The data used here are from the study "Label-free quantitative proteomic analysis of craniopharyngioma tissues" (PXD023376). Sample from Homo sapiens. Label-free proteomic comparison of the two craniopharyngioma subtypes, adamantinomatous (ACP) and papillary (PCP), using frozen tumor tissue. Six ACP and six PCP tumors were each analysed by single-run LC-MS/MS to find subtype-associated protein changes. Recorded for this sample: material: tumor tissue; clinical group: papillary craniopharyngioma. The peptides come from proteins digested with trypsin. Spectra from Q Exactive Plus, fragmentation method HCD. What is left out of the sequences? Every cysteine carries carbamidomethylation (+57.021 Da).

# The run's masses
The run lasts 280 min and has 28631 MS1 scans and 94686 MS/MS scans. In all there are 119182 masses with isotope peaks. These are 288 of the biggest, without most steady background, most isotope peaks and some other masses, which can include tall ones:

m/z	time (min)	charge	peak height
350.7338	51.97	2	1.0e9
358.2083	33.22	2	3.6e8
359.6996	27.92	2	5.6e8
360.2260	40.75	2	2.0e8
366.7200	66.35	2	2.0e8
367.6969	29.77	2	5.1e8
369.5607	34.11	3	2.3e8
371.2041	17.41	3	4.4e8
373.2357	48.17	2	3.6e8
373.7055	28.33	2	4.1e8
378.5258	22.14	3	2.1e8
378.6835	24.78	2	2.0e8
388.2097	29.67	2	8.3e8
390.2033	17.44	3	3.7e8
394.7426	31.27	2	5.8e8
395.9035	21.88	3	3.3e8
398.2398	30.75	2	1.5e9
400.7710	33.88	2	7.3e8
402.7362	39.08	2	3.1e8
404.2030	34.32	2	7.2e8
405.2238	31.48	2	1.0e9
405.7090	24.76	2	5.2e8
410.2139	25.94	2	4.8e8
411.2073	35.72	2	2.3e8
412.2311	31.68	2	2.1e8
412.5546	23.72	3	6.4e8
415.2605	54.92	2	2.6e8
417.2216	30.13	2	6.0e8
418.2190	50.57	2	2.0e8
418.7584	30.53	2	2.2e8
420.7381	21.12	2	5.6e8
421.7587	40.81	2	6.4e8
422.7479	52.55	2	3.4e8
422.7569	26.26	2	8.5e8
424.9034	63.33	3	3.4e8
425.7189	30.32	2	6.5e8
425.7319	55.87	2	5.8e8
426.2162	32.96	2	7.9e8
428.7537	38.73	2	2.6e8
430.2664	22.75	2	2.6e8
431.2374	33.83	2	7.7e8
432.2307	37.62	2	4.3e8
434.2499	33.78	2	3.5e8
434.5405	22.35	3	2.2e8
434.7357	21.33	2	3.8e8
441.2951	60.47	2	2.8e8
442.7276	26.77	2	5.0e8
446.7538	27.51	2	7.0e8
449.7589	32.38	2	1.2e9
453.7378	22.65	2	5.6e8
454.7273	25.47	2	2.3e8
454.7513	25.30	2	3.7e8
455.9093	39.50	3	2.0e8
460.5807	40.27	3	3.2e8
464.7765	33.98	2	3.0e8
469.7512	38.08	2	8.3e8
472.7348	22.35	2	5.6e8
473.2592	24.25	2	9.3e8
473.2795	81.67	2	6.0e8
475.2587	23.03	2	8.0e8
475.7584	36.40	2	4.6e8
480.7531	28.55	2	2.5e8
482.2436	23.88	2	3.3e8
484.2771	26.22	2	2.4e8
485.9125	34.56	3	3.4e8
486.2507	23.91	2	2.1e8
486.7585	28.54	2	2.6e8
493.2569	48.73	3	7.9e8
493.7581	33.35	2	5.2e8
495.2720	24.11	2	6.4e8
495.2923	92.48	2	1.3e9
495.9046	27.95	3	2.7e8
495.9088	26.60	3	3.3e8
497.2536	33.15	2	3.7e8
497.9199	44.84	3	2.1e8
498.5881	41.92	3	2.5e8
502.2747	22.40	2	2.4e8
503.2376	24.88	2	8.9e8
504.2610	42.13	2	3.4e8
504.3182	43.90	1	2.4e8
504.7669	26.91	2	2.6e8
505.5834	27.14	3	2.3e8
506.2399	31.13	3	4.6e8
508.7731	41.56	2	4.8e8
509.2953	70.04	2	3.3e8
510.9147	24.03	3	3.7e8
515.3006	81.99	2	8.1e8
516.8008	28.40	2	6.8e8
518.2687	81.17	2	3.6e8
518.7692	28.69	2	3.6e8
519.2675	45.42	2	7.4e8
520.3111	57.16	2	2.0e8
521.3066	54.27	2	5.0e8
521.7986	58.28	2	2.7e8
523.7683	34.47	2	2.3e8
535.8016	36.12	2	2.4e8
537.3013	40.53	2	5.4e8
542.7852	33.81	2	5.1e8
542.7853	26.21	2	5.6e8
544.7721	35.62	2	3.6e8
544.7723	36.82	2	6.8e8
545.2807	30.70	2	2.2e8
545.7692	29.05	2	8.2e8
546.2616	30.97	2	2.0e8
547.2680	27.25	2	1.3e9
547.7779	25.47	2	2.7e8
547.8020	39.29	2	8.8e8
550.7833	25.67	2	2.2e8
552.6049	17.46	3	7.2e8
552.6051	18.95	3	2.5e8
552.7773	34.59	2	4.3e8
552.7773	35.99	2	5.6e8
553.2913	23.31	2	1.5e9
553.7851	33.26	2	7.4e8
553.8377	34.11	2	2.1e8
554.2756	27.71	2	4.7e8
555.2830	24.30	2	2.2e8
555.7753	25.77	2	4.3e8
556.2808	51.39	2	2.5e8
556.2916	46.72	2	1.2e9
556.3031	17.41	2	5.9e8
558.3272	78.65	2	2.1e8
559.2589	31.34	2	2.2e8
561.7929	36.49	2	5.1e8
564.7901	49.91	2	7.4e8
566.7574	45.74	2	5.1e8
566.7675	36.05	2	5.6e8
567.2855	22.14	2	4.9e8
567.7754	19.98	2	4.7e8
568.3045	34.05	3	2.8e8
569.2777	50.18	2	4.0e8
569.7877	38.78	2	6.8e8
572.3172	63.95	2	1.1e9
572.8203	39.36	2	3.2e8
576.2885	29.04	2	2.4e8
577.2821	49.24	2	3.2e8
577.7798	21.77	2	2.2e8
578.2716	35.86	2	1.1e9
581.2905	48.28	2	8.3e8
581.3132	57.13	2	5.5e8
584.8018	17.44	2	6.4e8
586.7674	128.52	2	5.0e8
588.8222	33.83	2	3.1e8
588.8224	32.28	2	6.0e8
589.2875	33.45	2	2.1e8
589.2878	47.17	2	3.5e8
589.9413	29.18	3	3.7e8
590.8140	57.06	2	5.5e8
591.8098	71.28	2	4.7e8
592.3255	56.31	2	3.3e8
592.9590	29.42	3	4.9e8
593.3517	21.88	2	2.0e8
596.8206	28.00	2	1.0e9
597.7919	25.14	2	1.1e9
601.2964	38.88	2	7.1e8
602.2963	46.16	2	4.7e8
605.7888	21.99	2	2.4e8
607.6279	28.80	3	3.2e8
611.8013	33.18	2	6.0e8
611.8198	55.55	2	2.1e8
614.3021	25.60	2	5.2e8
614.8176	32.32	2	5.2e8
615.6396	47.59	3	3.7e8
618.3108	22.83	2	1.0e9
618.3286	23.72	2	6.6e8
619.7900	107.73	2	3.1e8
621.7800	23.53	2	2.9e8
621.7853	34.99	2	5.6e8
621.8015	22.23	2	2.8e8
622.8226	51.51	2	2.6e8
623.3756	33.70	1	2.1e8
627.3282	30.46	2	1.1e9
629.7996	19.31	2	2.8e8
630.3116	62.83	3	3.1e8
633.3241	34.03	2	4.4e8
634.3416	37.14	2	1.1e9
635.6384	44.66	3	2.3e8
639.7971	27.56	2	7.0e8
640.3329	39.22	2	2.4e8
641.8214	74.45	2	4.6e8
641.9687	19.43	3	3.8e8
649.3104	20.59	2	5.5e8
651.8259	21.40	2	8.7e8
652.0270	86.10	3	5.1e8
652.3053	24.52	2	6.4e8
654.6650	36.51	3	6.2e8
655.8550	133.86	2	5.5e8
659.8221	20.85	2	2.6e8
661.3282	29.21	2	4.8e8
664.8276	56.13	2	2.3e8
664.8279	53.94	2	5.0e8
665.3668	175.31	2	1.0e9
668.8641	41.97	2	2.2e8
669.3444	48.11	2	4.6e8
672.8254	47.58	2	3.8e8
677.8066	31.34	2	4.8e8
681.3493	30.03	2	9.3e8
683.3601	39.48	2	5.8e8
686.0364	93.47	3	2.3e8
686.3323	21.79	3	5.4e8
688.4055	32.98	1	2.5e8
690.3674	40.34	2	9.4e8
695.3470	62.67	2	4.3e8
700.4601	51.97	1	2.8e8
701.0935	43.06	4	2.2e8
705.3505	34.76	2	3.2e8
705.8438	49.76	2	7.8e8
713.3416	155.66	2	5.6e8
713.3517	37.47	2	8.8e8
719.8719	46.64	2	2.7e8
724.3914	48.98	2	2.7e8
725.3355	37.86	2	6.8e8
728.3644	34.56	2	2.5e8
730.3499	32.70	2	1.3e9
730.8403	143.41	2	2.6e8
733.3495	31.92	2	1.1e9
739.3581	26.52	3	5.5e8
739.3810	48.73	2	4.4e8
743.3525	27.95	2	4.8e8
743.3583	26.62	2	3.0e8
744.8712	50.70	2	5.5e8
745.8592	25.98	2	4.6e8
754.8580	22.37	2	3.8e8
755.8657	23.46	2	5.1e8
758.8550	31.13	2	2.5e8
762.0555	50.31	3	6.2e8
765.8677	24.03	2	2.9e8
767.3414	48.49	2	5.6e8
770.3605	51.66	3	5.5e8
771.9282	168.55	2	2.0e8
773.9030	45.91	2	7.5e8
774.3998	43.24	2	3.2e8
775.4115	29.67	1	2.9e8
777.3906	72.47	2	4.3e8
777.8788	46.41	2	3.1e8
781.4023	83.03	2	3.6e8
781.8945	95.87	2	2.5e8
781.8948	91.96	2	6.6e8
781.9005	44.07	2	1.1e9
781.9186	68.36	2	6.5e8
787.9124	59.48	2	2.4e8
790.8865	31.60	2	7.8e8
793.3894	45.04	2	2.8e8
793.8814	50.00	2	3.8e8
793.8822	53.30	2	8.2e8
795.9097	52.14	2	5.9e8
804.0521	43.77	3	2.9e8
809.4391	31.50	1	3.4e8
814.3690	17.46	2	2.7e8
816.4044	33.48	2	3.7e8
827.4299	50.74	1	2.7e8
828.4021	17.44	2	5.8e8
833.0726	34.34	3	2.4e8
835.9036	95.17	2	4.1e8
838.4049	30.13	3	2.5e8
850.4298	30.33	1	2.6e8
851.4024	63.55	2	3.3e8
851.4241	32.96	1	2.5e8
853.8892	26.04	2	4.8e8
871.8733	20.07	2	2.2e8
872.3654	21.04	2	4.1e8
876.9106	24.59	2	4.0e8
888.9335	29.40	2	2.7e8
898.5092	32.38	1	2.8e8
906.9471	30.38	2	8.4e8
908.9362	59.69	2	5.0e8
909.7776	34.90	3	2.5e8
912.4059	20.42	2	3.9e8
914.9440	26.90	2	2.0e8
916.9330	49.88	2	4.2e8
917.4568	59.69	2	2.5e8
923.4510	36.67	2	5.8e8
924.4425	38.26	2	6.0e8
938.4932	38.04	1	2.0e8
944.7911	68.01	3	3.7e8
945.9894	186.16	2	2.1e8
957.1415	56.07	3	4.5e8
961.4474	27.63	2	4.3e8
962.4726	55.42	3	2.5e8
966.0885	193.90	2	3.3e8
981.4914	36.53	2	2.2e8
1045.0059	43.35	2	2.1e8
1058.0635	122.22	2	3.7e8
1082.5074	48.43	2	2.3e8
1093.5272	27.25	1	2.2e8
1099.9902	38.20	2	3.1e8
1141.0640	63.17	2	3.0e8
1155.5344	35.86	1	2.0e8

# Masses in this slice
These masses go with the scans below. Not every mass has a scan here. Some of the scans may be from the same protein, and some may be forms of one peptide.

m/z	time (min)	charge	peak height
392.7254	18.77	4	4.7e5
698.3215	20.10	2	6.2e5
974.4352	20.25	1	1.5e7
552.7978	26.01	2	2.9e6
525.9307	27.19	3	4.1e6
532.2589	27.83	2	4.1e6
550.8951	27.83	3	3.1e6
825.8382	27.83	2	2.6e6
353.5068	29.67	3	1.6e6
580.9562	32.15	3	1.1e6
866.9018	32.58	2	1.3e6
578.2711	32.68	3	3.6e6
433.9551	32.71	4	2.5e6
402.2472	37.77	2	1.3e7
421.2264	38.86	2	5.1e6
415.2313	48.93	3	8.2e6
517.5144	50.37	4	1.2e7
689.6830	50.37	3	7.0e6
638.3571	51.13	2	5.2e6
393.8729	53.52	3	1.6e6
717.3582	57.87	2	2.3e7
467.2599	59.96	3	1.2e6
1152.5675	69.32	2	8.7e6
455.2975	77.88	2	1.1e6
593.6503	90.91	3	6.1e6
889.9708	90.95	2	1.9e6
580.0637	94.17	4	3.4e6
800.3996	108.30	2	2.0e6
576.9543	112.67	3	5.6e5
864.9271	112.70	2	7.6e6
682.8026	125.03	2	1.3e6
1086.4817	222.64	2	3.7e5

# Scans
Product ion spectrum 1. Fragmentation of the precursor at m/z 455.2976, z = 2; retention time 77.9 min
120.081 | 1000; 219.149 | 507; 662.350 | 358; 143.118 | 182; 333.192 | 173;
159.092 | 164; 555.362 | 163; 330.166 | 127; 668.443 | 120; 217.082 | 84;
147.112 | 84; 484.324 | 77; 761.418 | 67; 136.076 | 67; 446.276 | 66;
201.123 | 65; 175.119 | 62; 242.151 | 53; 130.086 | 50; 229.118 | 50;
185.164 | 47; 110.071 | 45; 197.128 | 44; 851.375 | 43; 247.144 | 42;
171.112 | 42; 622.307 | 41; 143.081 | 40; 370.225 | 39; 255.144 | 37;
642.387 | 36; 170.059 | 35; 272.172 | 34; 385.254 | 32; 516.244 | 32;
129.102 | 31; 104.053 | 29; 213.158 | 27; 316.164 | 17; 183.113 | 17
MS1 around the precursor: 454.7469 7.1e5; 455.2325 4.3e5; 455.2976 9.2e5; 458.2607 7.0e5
First choice: LGAAVLLPR (probable, 90%)
Matched peaks:
| m/z | ion |
|---|---|
| 175.119 | y1 |
| 272.172 | y2 |
| 385.254 | y3 |
| 668.443 | y6 |
| 171.112 | b2 |
| 242.151 | b3 |
| 255.144 | y2-17 |
| 143.118 | a2 |

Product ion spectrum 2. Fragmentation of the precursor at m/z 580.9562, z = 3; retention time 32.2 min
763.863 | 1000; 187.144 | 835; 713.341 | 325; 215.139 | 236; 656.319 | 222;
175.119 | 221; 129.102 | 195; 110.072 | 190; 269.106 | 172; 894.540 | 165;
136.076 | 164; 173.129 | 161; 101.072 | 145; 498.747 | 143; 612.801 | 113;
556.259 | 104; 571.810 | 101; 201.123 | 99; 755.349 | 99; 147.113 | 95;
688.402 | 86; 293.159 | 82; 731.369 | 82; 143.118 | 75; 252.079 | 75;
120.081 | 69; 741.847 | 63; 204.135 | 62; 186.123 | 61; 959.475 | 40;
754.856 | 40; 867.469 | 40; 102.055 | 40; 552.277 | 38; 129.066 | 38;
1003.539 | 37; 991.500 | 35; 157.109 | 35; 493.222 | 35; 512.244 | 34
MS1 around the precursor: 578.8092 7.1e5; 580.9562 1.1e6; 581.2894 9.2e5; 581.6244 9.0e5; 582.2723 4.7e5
First choice: TLTNSLDREQASSYR (secure, 99%)
Matched peaks:
| m/z | ion |
|---|---|
| 175.119 | y1 |
| 512.244 | y4 |
| 498.747 | y8^2 |
| 556.259 | y9^2 |
| 612.801 | y10^2 |
| 656.319 | y11^2 |
| 713.341 | y12^2 |
| 763.863 | y13^2 |
| 215.139 | b2 |
| 157.109 | y1-18 |
| 754.856 | y13-18^2 |
| 755.349 | y13-17^2 |
| 187.144 | a2 |
| 173.129 | int(SL-28) |
| 201.123 | int(SL) |
| 101.072 | immonium Q |
| 102.055 | immonium E |
| 136.076 | immonium Y |

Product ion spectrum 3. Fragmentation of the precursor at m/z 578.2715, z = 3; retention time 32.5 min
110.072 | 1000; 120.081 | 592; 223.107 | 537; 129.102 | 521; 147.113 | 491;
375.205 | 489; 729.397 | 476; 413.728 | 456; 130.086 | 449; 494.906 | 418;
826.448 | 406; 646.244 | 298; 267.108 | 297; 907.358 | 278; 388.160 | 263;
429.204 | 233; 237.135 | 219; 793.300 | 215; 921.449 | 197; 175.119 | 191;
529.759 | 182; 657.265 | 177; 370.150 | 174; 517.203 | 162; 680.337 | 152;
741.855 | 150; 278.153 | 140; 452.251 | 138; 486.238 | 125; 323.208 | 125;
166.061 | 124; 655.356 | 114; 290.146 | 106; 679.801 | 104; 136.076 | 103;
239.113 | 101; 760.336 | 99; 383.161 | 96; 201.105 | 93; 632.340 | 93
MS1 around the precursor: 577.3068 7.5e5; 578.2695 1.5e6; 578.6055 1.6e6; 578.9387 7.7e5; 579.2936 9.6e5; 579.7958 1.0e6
First choice: SYHEEFNPPKEPMK (secure, 99%)
Matched peaks:
| m/z | ion |
|---|---|
| 147.113 | y1 |
| 278.153 | y2 |
| 375.205 | y3 |
| 632.340 | y5 |
| 729.397 | y6 |
| 826.448 | y7 |
| 413.728 | y7^2 |
| 741.855 | y12^2 |
| 494.906 | y12^3 |
| 388.160 | b3 |
| 517.203 | b4 |
| 646.244 | b5 |
| 907.358 | b7 |
| 679.801 | b11^2 |
| 129.102 | y1-18 |
| 130.086 | y1-17 |
| 486.238 | y4-18 |
| 370.150 | b3-18 |
| 223.107 | a2 |
| 239.113 | int(HE-28) |
| 267.108 | int(HE) |
| 323.208 | int(PPK) |
| 452.251 | int(PPKE) |
| 110.072 | immonium H |
| 120.081 | immonium F |
| 136.076 | immonium Y |

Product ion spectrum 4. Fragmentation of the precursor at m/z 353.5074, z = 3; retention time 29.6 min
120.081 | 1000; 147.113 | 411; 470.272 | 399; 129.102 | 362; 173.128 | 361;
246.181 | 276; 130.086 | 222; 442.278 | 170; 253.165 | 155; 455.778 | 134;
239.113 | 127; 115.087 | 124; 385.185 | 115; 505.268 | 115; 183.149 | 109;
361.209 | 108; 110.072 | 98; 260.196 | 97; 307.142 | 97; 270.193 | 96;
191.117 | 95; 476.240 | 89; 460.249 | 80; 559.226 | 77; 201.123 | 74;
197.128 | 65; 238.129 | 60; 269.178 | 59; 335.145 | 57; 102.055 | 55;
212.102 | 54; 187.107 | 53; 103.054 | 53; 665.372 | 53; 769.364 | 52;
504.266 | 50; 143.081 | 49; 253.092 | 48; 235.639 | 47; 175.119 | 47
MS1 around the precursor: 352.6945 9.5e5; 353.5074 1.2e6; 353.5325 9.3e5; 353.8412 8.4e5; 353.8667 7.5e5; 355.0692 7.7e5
First choice: AAFPLHDCK (secure, 99%)
Matched peaks:
| m/z | ion |
|---|---|
| 147.113 | y1 |
| 307.142 | y2 |
| 559.226 | y4 |
| 769.364 | y6 |
| 385.185 | y6^2 |
| 143.081 | b2 |
| 129.102 | y1-18 |
| 130.086 | y1-17 |
| 115.087 | a2 |
| 110.072 | immonium H |
| 120.081 | immonium F |

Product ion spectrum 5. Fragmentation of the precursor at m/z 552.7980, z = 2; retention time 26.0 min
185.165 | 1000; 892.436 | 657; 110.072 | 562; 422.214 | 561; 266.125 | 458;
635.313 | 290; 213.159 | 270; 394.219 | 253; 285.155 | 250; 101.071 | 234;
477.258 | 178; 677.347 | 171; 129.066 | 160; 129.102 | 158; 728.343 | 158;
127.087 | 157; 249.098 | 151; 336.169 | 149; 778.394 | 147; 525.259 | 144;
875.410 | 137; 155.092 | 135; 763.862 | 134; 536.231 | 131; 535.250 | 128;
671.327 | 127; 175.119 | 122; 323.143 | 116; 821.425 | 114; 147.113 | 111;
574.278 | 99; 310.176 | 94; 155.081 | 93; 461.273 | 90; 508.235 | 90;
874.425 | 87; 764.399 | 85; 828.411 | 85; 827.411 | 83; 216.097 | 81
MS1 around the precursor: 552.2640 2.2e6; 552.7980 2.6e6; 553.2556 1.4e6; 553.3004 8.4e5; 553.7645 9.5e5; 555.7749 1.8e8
First choice: LVNTSENLSK (secure, 99%)
Matched peaks:
| m/z | ion |
|---|---|
| 147.113 | y1 |
| 461.273 | y4 |
| 677.347 | y6 |
| 778.394 | y7 |
| 892.436 | y8 |
| 213.159 | b2 |
| 129.102 | y1-18 |
| 874.425 | y8-18 |
| 875.410 | y8-17 |
| 310.176 | b3-17 |
| 185.165 | a2 |

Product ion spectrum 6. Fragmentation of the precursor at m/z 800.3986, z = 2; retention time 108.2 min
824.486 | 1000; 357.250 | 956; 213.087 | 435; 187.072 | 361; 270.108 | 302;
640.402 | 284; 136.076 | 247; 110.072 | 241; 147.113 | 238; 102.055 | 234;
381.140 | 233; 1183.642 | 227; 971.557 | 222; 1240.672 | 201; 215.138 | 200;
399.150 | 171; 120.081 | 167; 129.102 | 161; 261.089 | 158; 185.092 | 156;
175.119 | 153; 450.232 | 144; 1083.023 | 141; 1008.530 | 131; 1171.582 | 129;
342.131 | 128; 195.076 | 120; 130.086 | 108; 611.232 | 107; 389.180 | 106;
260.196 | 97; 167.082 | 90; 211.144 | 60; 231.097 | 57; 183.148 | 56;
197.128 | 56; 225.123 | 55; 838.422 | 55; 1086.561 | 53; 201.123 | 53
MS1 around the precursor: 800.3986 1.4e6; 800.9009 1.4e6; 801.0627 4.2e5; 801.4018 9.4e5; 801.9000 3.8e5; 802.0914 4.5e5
First choice: ETEGPDFPSPSVPLK (secure, 99%)
Matched peaks:
| m/z | ion |
|---|---|
| 147.113 | y1 |
| 260.196 | y2 |
| 357.250 | y3 |
| 640.402 | y6 |
| 824.486 | y8 |
| 971.557 | y9 |
| 1183.642 | y11 |
| 1240.672 | y12 |
| 231.097 | b2 |
| 129.102 | y1-18 |
| 130.086 | y1-17 |
| 213.087 | b2-18 |
| 342.131 | b3-18 |
| 399.150 | b4-18 |
| 611.232 | b6-18 |
| 102.055 | a1 |
| 167.082 | int(PS-18) |
| 183.148 | int(PL-28) |
| 185.092 | int(PS) |
| 187.072 | int(EG) |
| 197.128 | int(VP) |
| 211.144 | int(PL) |
| 270.108 | int(GPD) |
| 120.081 | immonium F |

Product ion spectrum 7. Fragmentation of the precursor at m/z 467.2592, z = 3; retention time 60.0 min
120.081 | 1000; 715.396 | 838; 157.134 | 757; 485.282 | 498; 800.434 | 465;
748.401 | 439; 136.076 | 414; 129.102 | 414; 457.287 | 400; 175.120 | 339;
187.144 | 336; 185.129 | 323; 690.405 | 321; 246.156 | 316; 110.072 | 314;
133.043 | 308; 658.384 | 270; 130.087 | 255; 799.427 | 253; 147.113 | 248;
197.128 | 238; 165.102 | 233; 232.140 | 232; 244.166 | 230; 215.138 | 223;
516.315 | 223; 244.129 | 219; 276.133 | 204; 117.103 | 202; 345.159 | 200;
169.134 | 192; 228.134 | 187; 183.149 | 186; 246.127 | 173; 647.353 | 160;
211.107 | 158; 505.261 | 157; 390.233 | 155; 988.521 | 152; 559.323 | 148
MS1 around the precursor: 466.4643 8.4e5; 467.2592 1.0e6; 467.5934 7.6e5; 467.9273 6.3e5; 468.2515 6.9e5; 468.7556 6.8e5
First choice: VQALCLPLDKDK (secure, 99%)
Matched peaks:
| m/z | ion |
|---|---|
| 147.113 | y1 |
| 390.233 | y3 |
| 505.261 | y4 |
| 715.396 | y6 |
| 988.521 | y8 |
| 228.134 | b2 |
| 129.102 | y1-18 |
| 130.087 | y1-17 |
| 244.129 | y2-18 |
| 211.107 | b2-17 |
| 133.043 | immonium C(cam) |

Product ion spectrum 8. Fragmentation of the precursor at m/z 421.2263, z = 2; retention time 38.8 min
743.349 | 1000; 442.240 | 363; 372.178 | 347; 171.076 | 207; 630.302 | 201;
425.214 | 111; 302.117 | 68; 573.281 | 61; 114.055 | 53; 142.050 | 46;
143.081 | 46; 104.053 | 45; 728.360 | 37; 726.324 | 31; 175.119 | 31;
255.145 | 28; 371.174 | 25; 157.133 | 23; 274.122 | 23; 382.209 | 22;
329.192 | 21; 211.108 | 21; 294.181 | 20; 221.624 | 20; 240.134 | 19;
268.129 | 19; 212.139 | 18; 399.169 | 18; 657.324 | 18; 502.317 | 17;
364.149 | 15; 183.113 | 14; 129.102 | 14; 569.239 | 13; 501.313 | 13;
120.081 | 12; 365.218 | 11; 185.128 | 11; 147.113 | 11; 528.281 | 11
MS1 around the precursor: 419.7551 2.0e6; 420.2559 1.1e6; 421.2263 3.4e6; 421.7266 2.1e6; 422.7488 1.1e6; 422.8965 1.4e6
First choice: IAEYAFK (probable, 90%)
Matched peaks:
| m/z | ion |
|---|---|
| 147.113 | y1 |
| 294.181 | y2 |
| 365.218 | y3 |
| 528.281 | y4 |
| 657.324 | y5 |
| 728.360 | y6 |
| 185.128 | b2 |
| 129.102 | y1-18 |
| 157.133 | a2 |
| 120.081 | immonium F |

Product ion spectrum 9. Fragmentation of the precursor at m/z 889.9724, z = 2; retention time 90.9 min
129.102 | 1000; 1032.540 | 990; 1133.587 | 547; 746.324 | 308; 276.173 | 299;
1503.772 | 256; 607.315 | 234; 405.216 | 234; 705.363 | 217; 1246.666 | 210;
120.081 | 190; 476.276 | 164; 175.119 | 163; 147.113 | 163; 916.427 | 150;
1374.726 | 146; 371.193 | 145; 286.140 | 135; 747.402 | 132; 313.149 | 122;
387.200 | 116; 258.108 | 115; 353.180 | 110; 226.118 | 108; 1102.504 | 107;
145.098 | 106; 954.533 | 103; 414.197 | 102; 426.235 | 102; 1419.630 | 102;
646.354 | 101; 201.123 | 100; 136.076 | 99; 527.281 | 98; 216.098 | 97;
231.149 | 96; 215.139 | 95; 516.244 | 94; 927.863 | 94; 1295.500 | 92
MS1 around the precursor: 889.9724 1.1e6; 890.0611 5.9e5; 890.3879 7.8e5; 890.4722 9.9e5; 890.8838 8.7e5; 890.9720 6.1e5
First choice: FKEQLTPSQIMSLEK (secure, 99%)
Matched peaks:
| m/z | ion |
|---|---|
| 147.113 | y1 |
| 476.276 | y4 |
| 607.315 | y5 |
| 1032.540 | y9 |
| 1133.587 | y10 |
| 1246.666 | y11 |
| 1374.726 | y12 |
| 276.173 | b2 |
| 405.216 | b3 |
| 646.354 | b5 |
| 747.402 | b6 |
| 1503.772 | b13 |
| 129.102 | y1-18 |
| 387.200 | b3-18 |
| 516.244 | b4-17 |
| 201.123 | int(SL) |
| 215.139 | int(LT) |
| 216.098 | int(SQ) |
| 258.108 | int(EQ) |
| 286.140 | int(TPS) |
| 313.149 | int(PSQ) |
| 353.180 | int(EQL-18) |
| 371.193 | int(EQL) |
| 414.197 | int(TPSQ) |
| 426.235 | int(PSQI) |
| 120.081 | immonium F |

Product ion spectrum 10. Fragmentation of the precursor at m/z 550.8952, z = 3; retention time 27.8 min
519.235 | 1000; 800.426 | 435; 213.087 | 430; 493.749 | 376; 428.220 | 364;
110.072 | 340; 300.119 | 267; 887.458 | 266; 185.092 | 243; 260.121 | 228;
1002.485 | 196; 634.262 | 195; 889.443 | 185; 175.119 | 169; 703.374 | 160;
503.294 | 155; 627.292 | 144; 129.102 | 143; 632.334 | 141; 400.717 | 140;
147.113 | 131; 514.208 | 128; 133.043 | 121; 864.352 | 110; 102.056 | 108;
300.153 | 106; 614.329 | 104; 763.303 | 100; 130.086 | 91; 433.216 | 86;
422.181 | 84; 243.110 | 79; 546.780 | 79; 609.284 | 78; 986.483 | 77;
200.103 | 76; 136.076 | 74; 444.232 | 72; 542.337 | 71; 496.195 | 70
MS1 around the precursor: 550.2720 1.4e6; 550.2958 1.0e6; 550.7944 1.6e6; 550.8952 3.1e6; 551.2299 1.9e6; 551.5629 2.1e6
First choice: GSHTMLCTEDPCSR (secure, 99%)
Matched peaks:
| m/z | ion |
|---|---|
| 175.119 | y1 |
| 422.181 | y3 |
| 519.235 | y4 |
| 260.121 | y4^2 |
| 634.262 | y5 |
| 763.303 | y6 |
| 864.352 | y7 |
| 514.208 | b5 |
| 627.292 | b6 |
| 496.195 | b5-18 |
| 609.284 | b6-18 |
| 102.056 | immonium E |
| 110.072 | immonium H |
| 133.043 | immonium C(cam) |

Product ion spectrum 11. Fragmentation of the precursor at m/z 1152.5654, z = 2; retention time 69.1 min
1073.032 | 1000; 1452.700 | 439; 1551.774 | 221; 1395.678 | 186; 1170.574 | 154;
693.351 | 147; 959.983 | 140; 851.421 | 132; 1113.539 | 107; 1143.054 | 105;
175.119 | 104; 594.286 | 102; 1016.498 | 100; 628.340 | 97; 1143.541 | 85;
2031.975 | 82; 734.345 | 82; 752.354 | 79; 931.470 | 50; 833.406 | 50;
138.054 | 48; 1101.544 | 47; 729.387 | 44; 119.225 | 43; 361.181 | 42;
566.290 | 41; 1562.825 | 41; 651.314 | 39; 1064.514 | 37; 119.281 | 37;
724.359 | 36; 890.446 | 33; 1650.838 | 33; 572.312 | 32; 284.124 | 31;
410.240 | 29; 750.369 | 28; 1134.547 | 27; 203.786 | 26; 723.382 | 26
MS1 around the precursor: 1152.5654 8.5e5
First choice: no reliable match

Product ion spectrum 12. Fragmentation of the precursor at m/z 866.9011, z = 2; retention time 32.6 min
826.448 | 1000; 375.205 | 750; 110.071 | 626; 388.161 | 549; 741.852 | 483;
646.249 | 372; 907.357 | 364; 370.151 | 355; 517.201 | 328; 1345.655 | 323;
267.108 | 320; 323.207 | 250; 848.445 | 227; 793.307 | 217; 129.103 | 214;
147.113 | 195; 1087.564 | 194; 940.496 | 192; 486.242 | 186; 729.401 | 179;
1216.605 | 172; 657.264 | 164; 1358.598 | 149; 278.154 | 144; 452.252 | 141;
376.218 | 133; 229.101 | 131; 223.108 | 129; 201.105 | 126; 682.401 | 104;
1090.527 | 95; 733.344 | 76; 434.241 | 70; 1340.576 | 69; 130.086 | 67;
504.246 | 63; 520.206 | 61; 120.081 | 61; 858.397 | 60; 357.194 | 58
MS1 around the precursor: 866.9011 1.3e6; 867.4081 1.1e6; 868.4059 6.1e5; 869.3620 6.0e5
The same neutral mass as scan 3, in a different charge state and at about the same time. The peaks in common include that scan's b5, b7, y1, y2, y3, y6, y7 and y12^2.
First choice: SYHEEFNPPKEPMK (secure, 99%)
Matched peaks:
| m/z | ion |
|---|---|
| 147.113 | y1 |
| 278.154 | y2 |
| 375.205 | y3 |
| 504.246 | y4 |
| 729.401 | y6 |
| 826.448 | y7 |
| 940.496 | y8 |
| 1087.564 | y9 |
| 1216.605 | y10 |
| 1345.655 | y11 |
| 741.852 | y12^2 |
| 388.161 | b3 |
| 517.201 | b4 |
| 646.249 | b5 |
| 793.307 | b6 |
| 907.357 | b7 |
| 1358.598 | b11 |
| 129.103 | y1-18 |
| 130.086 | y1-17 |
| 357.194 | y3-18 |
| 486.242 | y4-18 |
| 733.344 | y12-17^2 |
| 370.151 | b3-18 |
| 1340.576 | b11-18 |
| 223.108 | a2 |
| 858.397 | precursor-17^2 |
| 201.105 | int(PM-28) |
| 229.101 | int(PM) |
| 267.108 | int(HE) |
| 323.207 | int(PPK) |
| 452.252 | int(PPKE) |
| 520.206 | int(EEFN) |
| 110.071 | immonium H |
| 120.081 | immonium F |

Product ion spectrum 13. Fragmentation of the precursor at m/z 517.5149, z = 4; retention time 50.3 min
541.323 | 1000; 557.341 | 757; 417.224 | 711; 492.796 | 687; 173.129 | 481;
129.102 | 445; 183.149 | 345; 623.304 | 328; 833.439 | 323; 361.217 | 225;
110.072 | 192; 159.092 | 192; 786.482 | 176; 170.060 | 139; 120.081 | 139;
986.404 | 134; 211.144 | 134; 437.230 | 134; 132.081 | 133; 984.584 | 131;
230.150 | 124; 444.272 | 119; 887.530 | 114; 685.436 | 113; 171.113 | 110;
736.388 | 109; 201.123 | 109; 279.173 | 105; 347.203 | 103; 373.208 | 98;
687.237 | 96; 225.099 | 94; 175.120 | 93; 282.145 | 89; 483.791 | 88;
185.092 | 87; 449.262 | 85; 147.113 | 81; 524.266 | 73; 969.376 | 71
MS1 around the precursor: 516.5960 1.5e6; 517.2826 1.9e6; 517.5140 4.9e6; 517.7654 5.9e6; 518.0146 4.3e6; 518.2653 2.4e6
First choice: WLHSMTDDPPTTKPLTAR (secure, 99%)
Matched peaks:
| m/z | ion |
|---|---|
| 175.120 | y1 |
| 347.203 | y3 |
| 557.341 | y5 |
| 279.173 | y5^2 |
| 685.436 | y6 |
| 786.482 | y7 |
| 887.530 | y8 |
| 444.272 | y8^2 |
| 984.584 | y9 |
| 492.796 | y9^2 |
| 541.323 | y10^2 |
| 361.217 | y10^3 |
| 437.230 | b3 |
| 524.266 | b4 |
| 986.404 | b8 |
| 483.791 | y9-18^2 |
| 183.149 | int(PL-28) |
| 211.144 | int(PL) |
| 225.099 | int(HS) |
| 230.150 | int(TK) |
| 110.072 | immonium H |
| 159.092 | immonium W |
Apparently also in the isolation window: SLPIYSPEK, charge 2, m/z 517.28; its peaks: y1 147.113, b2 201.123, y3 373.208, y5 623.304, y6 736.388, y7 833.439

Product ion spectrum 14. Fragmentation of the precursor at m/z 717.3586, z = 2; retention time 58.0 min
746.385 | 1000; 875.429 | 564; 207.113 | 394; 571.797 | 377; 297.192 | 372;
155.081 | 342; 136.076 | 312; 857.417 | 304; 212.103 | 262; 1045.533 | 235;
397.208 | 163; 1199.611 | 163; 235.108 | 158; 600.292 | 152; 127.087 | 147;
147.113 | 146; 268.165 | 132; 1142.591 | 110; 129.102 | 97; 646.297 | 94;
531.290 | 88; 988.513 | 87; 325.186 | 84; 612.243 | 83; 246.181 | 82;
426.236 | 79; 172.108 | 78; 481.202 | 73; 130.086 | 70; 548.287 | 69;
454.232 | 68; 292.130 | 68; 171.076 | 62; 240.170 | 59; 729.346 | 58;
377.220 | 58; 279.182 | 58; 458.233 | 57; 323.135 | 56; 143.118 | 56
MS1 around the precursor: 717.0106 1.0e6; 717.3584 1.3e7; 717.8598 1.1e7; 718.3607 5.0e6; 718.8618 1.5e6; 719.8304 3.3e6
First choice: AYGPGIEPTGNMVK (secure, 99%)
Matched peaks:
| m/z | ion |
|---|---|
| 147.113 | y1 |
| 246.181 | y2 |
| 377.220 | y3 |
| 548.287 | y5 |
| 746.385 | y7 |
| 875.429 | y8 |
| 988.513 | y9 |
| 1045.533 | y10 |
| 1142.591 | y11 |
| 571.797 | y11^2 |
| 1199.611 | y12 |
| 235.108 | b2 |
| 292.130 | b3 |
| 129.102 | y1-18 |
| 130.086 | y1-17 |
| 857.417 | y8-18 |
| 207.113 | a2 |
| 127.087 | int(GP-28) |
| 155.081 | int(GP) |
| 212.103 | int(GPG) |
| 268.165 | int(PGI) |
| 325.186 | int(GPGI) |
| 397.208 | int(PGIE) |
| 136.076 | immonium Y |

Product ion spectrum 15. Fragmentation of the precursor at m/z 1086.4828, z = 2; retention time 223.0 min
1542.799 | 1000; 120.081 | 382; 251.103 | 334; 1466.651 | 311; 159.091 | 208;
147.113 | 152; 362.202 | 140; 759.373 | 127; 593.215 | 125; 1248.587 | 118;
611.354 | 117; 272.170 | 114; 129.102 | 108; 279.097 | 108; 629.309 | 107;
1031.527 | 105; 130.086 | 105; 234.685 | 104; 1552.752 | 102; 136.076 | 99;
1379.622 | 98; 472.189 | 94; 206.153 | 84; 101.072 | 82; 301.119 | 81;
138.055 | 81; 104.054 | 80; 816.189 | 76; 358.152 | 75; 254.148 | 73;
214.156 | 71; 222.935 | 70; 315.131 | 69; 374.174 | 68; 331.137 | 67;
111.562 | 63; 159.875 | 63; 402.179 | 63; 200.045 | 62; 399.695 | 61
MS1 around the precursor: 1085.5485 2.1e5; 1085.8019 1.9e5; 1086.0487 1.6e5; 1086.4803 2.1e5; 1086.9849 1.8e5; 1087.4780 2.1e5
First choice: DYADGAISMNFLDSYFSQK (probable, 90%)
Matched peaks:
| m/z | ion |
|---|---|
| 147.113 | y1 |
| 362.202 | y3 |
| 759.373 | y6 |
| 1248.587 | y10 |
| 1379.622 | y11 |
| 1466.651 | y12 |
| 279.097 | b2 |
| 593.215 | b6 |
| 129.102 | y1-18 |
| 130.086 | y1-17 |
| 251.103 | a2 |
| 315.131 | int(ADGA) |
| 101.072 | immonium Q |
| 104.054 | immonium M |
| 120.081 | immonium F |
| 136.076 | immonium Y |

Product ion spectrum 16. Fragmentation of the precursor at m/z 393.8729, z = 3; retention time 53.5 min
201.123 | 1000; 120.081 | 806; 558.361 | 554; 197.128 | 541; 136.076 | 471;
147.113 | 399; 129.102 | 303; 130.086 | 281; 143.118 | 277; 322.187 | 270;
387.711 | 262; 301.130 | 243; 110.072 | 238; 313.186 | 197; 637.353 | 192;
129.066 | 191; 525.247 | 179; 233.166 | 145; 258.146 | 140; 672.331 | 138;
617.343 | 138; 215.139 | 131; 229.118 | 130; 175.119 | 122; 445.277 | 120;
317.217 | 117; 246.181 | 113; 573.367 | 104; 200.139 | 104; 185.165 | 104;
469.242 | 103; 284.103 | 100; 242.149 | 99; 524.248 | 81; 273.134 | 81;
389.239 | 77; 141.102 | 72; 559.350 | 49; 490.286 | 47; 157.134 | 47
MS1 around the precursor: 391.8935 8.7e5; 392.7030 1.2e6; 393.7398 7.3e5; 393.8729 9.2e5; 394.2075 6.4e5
First choice: EIYHFTLEK (secure, 99%)
Matched peaks:
| m/z | ion |
|---|---|
| 147.113 | y1 |
| 389.239 | y3 |
| 490.286 | y4 |
| 637.353 | y5 |
| 387.711 | y6^2 |
| 469.242 | y7^2 |
| 129.102 | y1-18 |
| 130.086 | y1-17 |
| 258.146 | y2-18 |
| 525.247 | b4-18 |
| 215.139 | a2 |
| 110.072 | immonium H |
| 120.081 | immonium F |
| 136.076 | immonium Y |

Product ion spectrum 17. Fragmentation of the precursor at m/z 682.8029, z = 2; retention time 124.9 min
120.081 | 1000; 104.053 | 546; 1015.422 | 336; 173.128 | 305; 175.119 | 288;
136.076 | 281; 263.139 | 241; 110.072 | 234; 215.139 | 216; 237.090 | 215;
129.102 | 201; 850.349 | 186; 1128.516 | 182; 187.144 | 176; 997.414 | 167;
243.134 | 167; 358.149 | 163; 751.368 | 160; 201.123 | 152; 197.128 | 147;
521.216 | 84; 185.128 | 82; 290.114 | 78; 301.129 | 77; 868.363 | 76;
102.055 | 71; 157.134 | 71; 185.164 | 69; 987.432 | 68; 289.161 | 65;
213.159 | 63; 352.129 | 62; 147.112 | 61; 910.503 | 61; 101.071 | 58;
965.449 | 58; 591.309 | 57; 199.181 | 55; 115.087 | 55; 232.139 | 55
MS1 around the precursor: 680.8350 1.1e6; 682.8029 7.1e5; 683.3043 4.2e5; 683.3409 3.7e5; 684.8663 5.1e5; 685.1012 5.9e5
First choice: YHGYPYSFLMS (secure, 99%)
Matched peaks:
| m/z | ion |
|---|---|
| 237.090 | y2 |
| 301.129 | b2 |
| 358.149 | b3 |
| 521.216 | b4 |
| 868.363 | b7 |
| 1015.422 | b8 |
| 1128.516 | b9 |
| 850.349 | b7-18 |
| 997.414 | b8-18 |
| 987.432 | a8 |
| 104.053 | immonium M |
| 110.072 | immonium H |
| 120.081 | immonium F |
| 136.076 | immonium Y |

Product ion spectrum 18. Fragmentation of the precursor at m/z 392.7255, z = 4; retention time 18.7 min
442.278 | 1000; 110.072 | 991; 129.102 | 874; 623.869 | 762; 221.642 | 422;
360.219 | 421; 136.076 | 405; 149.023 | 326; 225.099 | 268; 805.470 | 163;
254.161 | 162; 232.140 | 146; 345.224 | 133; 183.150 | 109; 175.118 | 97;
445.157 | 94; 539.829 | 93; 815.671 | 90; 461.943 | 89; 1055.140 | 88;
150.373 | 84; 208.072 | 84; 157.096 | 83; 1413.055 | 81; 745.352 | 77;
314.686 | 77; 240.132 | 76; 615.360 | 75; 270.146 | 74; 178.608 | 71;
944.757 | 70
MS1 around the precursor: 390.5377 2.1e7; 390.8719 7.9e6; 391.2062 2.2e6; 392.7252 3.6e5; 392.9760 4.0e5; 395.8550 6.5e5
First choice: PSHPRPPTQKPLGR (probable, 90%)
Matched peaks:
| m/z | ion |
|---|---|
| 175.118 | y1 |
| 232.140 | y2 |
| 345.224 | y3 |
| 442.278 | y4 |
| 221.642 | y4^2 |
| 623.869 | y11^2 |
| 461.943 | y12^3 |
| 615.360 | y11-17^2 |
| 157.096 | a2 |
| 225.099 | int(SH) |
| 254.161 | int(PR) |
| 110.072 | immonium H |

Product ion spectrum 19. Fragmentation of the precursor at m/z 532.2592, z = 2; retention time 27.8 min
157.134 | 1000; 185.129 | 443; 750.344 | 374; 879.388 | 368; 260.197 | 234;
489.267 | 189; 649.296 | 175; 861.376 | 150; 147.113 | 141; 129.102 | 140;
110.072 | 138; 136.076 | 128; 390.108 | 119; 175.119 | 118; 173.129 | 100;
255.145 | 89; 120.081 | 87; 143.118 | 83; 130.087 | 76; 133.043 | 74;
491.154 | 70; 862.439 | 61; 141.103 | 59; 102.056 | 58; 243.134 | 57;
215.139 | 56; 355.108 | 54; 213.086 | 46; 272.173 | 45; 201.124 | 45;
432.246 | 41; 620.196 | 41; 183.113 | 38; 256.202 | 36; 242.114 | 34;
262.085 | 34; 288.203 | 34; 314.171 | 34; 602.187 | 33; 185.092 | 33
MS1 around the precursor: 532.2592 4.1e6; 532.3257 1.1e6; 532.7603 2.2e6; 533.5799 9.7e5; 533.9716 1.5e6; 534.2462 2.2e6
First choice: ALETCGGDLK (secure, 99%)
Matched peaks:
| m/z | ion |
|---|---|
| 147.113 | y1 |
| 260.197 | y2 |
| 432.246 | y4 |
| 489.267 | y5 |
| 649.296 | y6 |
| 750.344 | y7 |
| 879.388 | y8 |
| 185.129 | b2 |
| 314.171 | b3 |
| 129.102 | y1-18 |
| 130.087 | y1-17 |
| 861.376 | y8-18 |
| 157.134 | a2 |
| 215.139 | int(LE-28) |
| 243.134 | int(LE) |
| 262.085 | int(TC) |
| 390.108 | int(CGGD) |
| 102.056 | immonium E |
| 133.043 | immonium C(cam) |

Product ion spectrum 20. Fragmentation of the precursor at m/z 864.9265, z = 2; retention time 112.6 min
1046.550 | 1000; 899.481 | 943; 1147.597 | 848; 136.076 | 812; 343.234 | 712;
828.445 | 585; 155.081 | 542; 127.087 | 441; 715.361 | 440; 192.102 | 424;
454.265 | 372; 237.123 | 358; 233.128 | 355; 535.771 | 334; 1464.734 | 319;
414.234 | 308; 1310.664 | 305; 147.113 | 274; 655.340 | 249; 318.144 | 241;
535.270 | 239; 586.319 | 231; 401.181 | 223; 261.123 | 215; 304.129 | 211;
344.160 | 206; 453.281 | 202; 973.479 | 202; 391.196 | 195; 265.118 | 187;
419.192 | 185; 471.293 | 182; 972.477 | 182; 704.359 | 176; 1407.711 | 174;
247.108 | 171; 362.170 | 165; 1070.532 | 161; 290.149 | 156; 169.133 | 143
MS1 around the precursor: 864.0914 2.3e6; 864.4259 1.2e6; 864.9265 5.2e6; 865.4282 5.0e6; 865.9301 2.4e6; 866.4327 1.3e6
First choice: YTGPYTFALEDQPVK (secure, 99%)
Matched peaks:
| m/z | ion |
|---|---|
| 147.113 | y1 |
| 343.234 | y3 |
| 471.293 | y4 |
| 586.319 | y5 |
| 715.361 | y6 |
| 828.445 | y7 |
| 899.481 | y8 |
| 1046.550 | y9 |
| 1147.597 | y10 |
| 1310.664 | y11 |
| 1407.711 | y12 |
| 704.359 | y12^2 |
| 1464.734 | y13 |
| 265.118 | b2 |
| 419.192 | b4 |
| 453.281 | y4-18 |
| 454.265 | y4-17 |
| 247.108 | b2-18 |
| 304.129 | b3-18 |
| 401.181 | b4-18 |
| 237.123 | a2 |
| 391.196 | a4 |
| 127.087 | int(GP-28) |
| 155.081 | int(GP) |
| 233.128 | int(PY-28) |
| 261.123 | int(PY) |
| 318.144 | int(GPY) |
| 344.160 | int(PYT-18) |
| 362.170 | int(PYT) |
| 136.076 | immonium Y |

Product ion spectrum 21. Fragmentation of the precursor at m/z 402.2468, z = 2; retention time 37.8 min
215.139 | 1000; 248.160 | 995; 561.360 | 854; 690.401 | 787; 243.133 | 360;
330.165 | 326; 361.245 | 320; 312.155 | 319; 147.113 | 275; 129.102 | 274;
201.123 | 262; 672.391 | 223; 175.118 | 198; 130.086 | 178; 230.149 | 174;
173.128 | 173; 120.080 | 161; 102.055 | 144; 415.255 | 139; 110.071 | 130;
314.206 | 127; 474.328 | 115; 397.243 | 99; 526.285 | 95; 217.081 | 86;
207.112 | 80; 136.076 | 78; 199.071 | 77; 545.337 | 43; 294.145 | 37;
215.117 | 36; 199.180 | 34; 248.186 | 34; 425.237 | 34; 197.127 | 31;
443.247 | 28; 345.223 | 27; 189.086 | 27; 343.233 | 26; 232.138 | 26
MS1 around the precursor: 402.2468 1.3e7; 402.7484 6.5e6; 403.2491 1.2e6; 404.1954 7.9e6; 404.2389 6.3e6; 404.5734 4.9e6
First choice: IESLITK (secure, 99%)
Matched peaks:
| m/z | ion |
|---|---|
| 147.113 | y1 |
| 248.160 | y2 |
| 361.245 | y3 |
| 474.328 | y4 |
| 561.360 | y5 |
| 690.401 | y6 |
| 243.133 | b2 |
| 330.165 | b3 |
| 443.247 | b4 |
| 129.102 | y1-18 |
| 130.086 | y1-17 |
| 230.149 | y2-18 |
| 343.233 | y3-18 |
| 672.391 | y6-18 |
| 312.155 | b3-18 |
| 425.237 | b4-18 |
| 215.139 | a2 |
| 415.255 | a4 |
| 173.128 | int(SL-28) |
| 189.086 | int(ES-28) |
| 199.071 | int(ES-18) |
| 201.123 | int(SL) |
| 217.081 | int(ES) |
| 314.206 | int(SLI) |
| 102.055 | immonium E |

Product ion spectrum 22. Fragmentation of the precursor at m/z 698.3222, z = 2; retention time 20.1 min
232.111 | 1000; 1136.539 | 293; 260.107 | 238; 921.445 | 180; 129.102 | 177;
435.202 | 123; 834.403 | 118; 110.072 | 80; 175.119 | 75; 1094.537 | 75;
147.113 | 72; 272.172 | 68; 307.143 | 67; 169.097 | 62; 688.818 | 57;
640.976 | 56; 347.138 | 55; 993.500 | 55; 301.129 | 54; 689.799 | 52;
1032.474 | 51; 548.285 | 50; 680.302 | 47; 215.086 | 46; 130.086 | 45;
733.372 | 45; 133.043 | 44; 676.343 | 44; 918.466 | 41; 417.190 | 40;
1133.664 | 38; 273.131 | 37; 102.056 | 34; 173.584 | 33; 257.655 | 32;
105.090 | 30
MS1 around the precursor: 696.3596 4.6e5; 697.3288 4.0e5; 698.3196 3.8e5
First choice: CVSQSTGQIQCK (secure, 99%)
Matched peaks:
| m/z | ion |
|---|---|
| 147.113 | y1 |
| 307.143 | y2 |
| 435.202 | y3 |
| 548.285 | y4 |
| 676.343 | y5 |
| 733.372 | y6 |
| 921.445 | y8 |
| 1136.539 | y10 |
| 260.107 | b2 |
| 347.138 | b3 |
| 129.102 | y1-18 |
| 130.086 | y1-17 |
| 417.190 | y3-18 |
| 1032.474 | y9-17 |
| 133.043 | a1 |
| 232.111 | a2 |

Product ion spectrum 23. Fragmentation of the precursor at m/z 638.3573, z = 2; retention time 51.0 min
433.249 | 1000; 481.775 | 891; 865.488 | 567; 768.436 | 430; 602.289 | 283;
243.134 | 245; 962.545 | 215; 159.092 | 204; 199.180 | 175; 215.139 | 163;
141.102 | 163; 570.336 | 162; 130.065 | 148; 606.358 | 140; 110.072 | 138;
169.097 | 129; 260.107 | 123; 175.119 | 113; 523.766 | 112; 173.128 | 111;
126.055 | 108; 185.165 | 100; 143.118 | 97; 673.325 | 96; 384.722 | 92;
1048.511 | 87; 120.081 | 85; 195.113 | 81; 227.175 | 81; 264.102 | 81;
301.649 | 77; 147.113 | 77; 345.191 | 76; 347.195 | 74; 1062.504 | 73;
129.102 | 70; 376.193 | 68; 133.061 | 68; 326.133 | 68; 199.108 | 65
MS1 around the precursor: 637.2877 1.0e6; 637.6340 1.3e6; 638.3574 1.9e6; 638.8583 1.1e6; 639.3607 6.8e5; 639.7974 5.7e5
First choice: LEAPPPTPGQLR (secure, 99%)
Matched peaks:
| m/z | ion |
|---|---|
| 175.119 | y1 |
| 570.336 | y5 |
| 768.436 | y7 |
| 384.722 | y7^2 |
| 865.488 | y8 |
| 433.249 | y8^2 |
| 962.545 | y9 |
| 481.775 | y9^2 |
| 243.134 | b2 |
| 215.139 | a2 |
| 141.102 | int(AP-28) |
| 169.097 | int(AP) |
| 195.113 | int(PP) |
| 199.108 | int(PT) |

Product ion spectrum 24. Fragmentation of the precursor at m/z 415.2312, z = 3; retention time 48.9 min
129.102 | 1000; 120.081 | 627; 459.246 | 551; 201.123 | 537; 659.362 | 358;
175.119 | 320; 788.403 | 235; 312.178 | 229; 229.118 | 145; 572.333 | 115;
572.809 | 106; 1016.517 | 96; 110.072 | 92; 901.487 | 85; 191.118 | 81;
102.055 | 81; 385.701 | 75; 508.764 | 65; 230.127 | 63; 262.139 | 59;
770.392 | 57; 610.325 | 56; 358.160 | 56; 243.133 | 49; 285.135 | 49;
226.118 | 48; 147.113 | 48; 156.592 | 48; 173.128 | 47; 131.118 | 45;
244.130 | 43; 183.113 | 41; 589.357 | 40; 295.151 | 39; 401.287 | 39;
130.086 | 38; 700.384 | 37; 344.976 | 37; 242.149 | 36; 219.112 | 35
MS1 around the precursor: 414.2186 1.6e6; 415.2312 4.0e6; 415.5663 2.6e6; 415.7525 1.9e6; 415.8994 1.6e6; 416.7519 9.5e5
First choice: VKDLESLFHR (secure, 99%)
Matched peaks:
| m/z | ion |
|---|---|
| 175.119 | y1 |
| 312.178 | y2 |
| 156.592 | y2^2 |
| 459.246 | y3 |
| 230.127 | y3^2 |
| 572.333 | y4 |
| 659.362 | y5 |
| 788.403 | y6 |
| 901.487 | y7 |
| 1016.517 | y8 |
| 508.764 | y8^2 |
| 572.809 | y9^2 |
| 295.151 | y2-17 |
| 770.392 | y6-18 |
| 385.701 | y6-18^2 |
| 173.128 | int(SL-28) |
| 183.113 | int(SL-18) |
| 201.123 | int(SL) |
| 229.118 | int(DL) |
| 243.133 | int(LE) |
| 244.130 | int(KD) |
| 285.135 | int(FH) |
| 358.160 | int(DLE) |
| 102.055 | immonium E |
| 110.072 | immonium H |
| 120.081 | immonium F |

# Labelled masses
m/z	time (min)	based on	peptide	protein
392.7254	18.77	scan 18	PSHPRPPTQKPLGR	-
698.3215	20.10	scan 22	CVSQSTGQIQCK	CLDN1
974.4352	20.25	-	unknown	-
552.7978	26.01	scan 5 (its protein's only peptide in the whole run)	LVNTSENLSK	VTI1B (rests on one peptide)
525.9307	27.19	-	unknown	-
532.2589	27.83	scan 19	ALETCGGDLK	TSFM
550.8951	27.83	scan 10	GSHTMLCTEDPCSR	DSG3
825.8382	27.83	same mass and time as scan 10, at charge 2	GSHTMLCTEDPCSR	DSG3
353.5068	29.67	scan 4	AAFPLHDCK	ANO6
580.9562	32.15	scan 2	TLTNSLDREQASSYR	DSG3
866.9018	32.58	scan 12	SYHEEFNPPKEPMK	AK2
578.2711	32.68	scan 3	SYHEEFNPPKEPMK	AK2
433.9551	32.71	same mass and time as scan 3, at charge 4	SYHEEFNPPKEPMK	AK2
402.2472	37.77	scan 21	IESLITK	TMPRSS11D (or a close relative)
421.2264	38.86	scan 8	IAEYAFK	IDH3G
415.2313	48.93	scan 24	VKDLESLFHR	LMNB2
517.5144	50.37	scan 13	WLHSMTDDPPTTKPLTAR	NDUFA12
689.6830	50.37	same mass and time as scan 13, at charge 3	WLHSMTDDPPTTKPLTAR	NDUFA12
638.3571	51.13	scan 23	LEAPPPTPGQLR	TMEM65
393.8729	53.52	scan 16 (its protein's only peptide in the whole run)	EIYHFTLEK	COPS4 (rests on one peptide)
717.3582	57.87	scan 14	AYGPGIEPTGNMVK	FLNA
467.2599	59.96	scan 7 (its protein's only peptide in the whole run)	VQALCLPLDKDK	PLVAP (rests on one peptide)
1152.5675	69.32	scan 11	unknown	-
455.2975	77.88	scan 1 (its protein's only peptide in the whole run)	LGAAVLLPR	MYO15B (rests on one peptide)
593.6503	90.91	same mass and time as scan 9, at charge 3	FKEQLTPSQIMSLEK	TFAM
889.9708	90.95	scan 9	FKEQLTPSQIMSLEK	TFAM
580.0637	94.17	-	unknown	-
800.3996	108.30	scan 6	ETEGPDFPSPSVPLK	SYTL1
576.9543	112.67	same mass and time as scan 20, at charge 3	YTGPYTFALEDQPVK	DSG3
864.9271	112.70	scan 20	YTGPYTFALEDQPVK	DSG3
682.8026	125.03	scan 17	YHGYPYSFLMS	MAGT1
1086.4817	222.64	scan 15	DYADGAISMNFLDSYFSQK	DSG3

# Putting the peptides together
- Scans 2, 10, 15 and 20: 4 peptides of Desmoglein-3 (DSG3, P32926). These scans cover residues 220-234, 520-534, 778-796 and 984-997 of its 999 residues.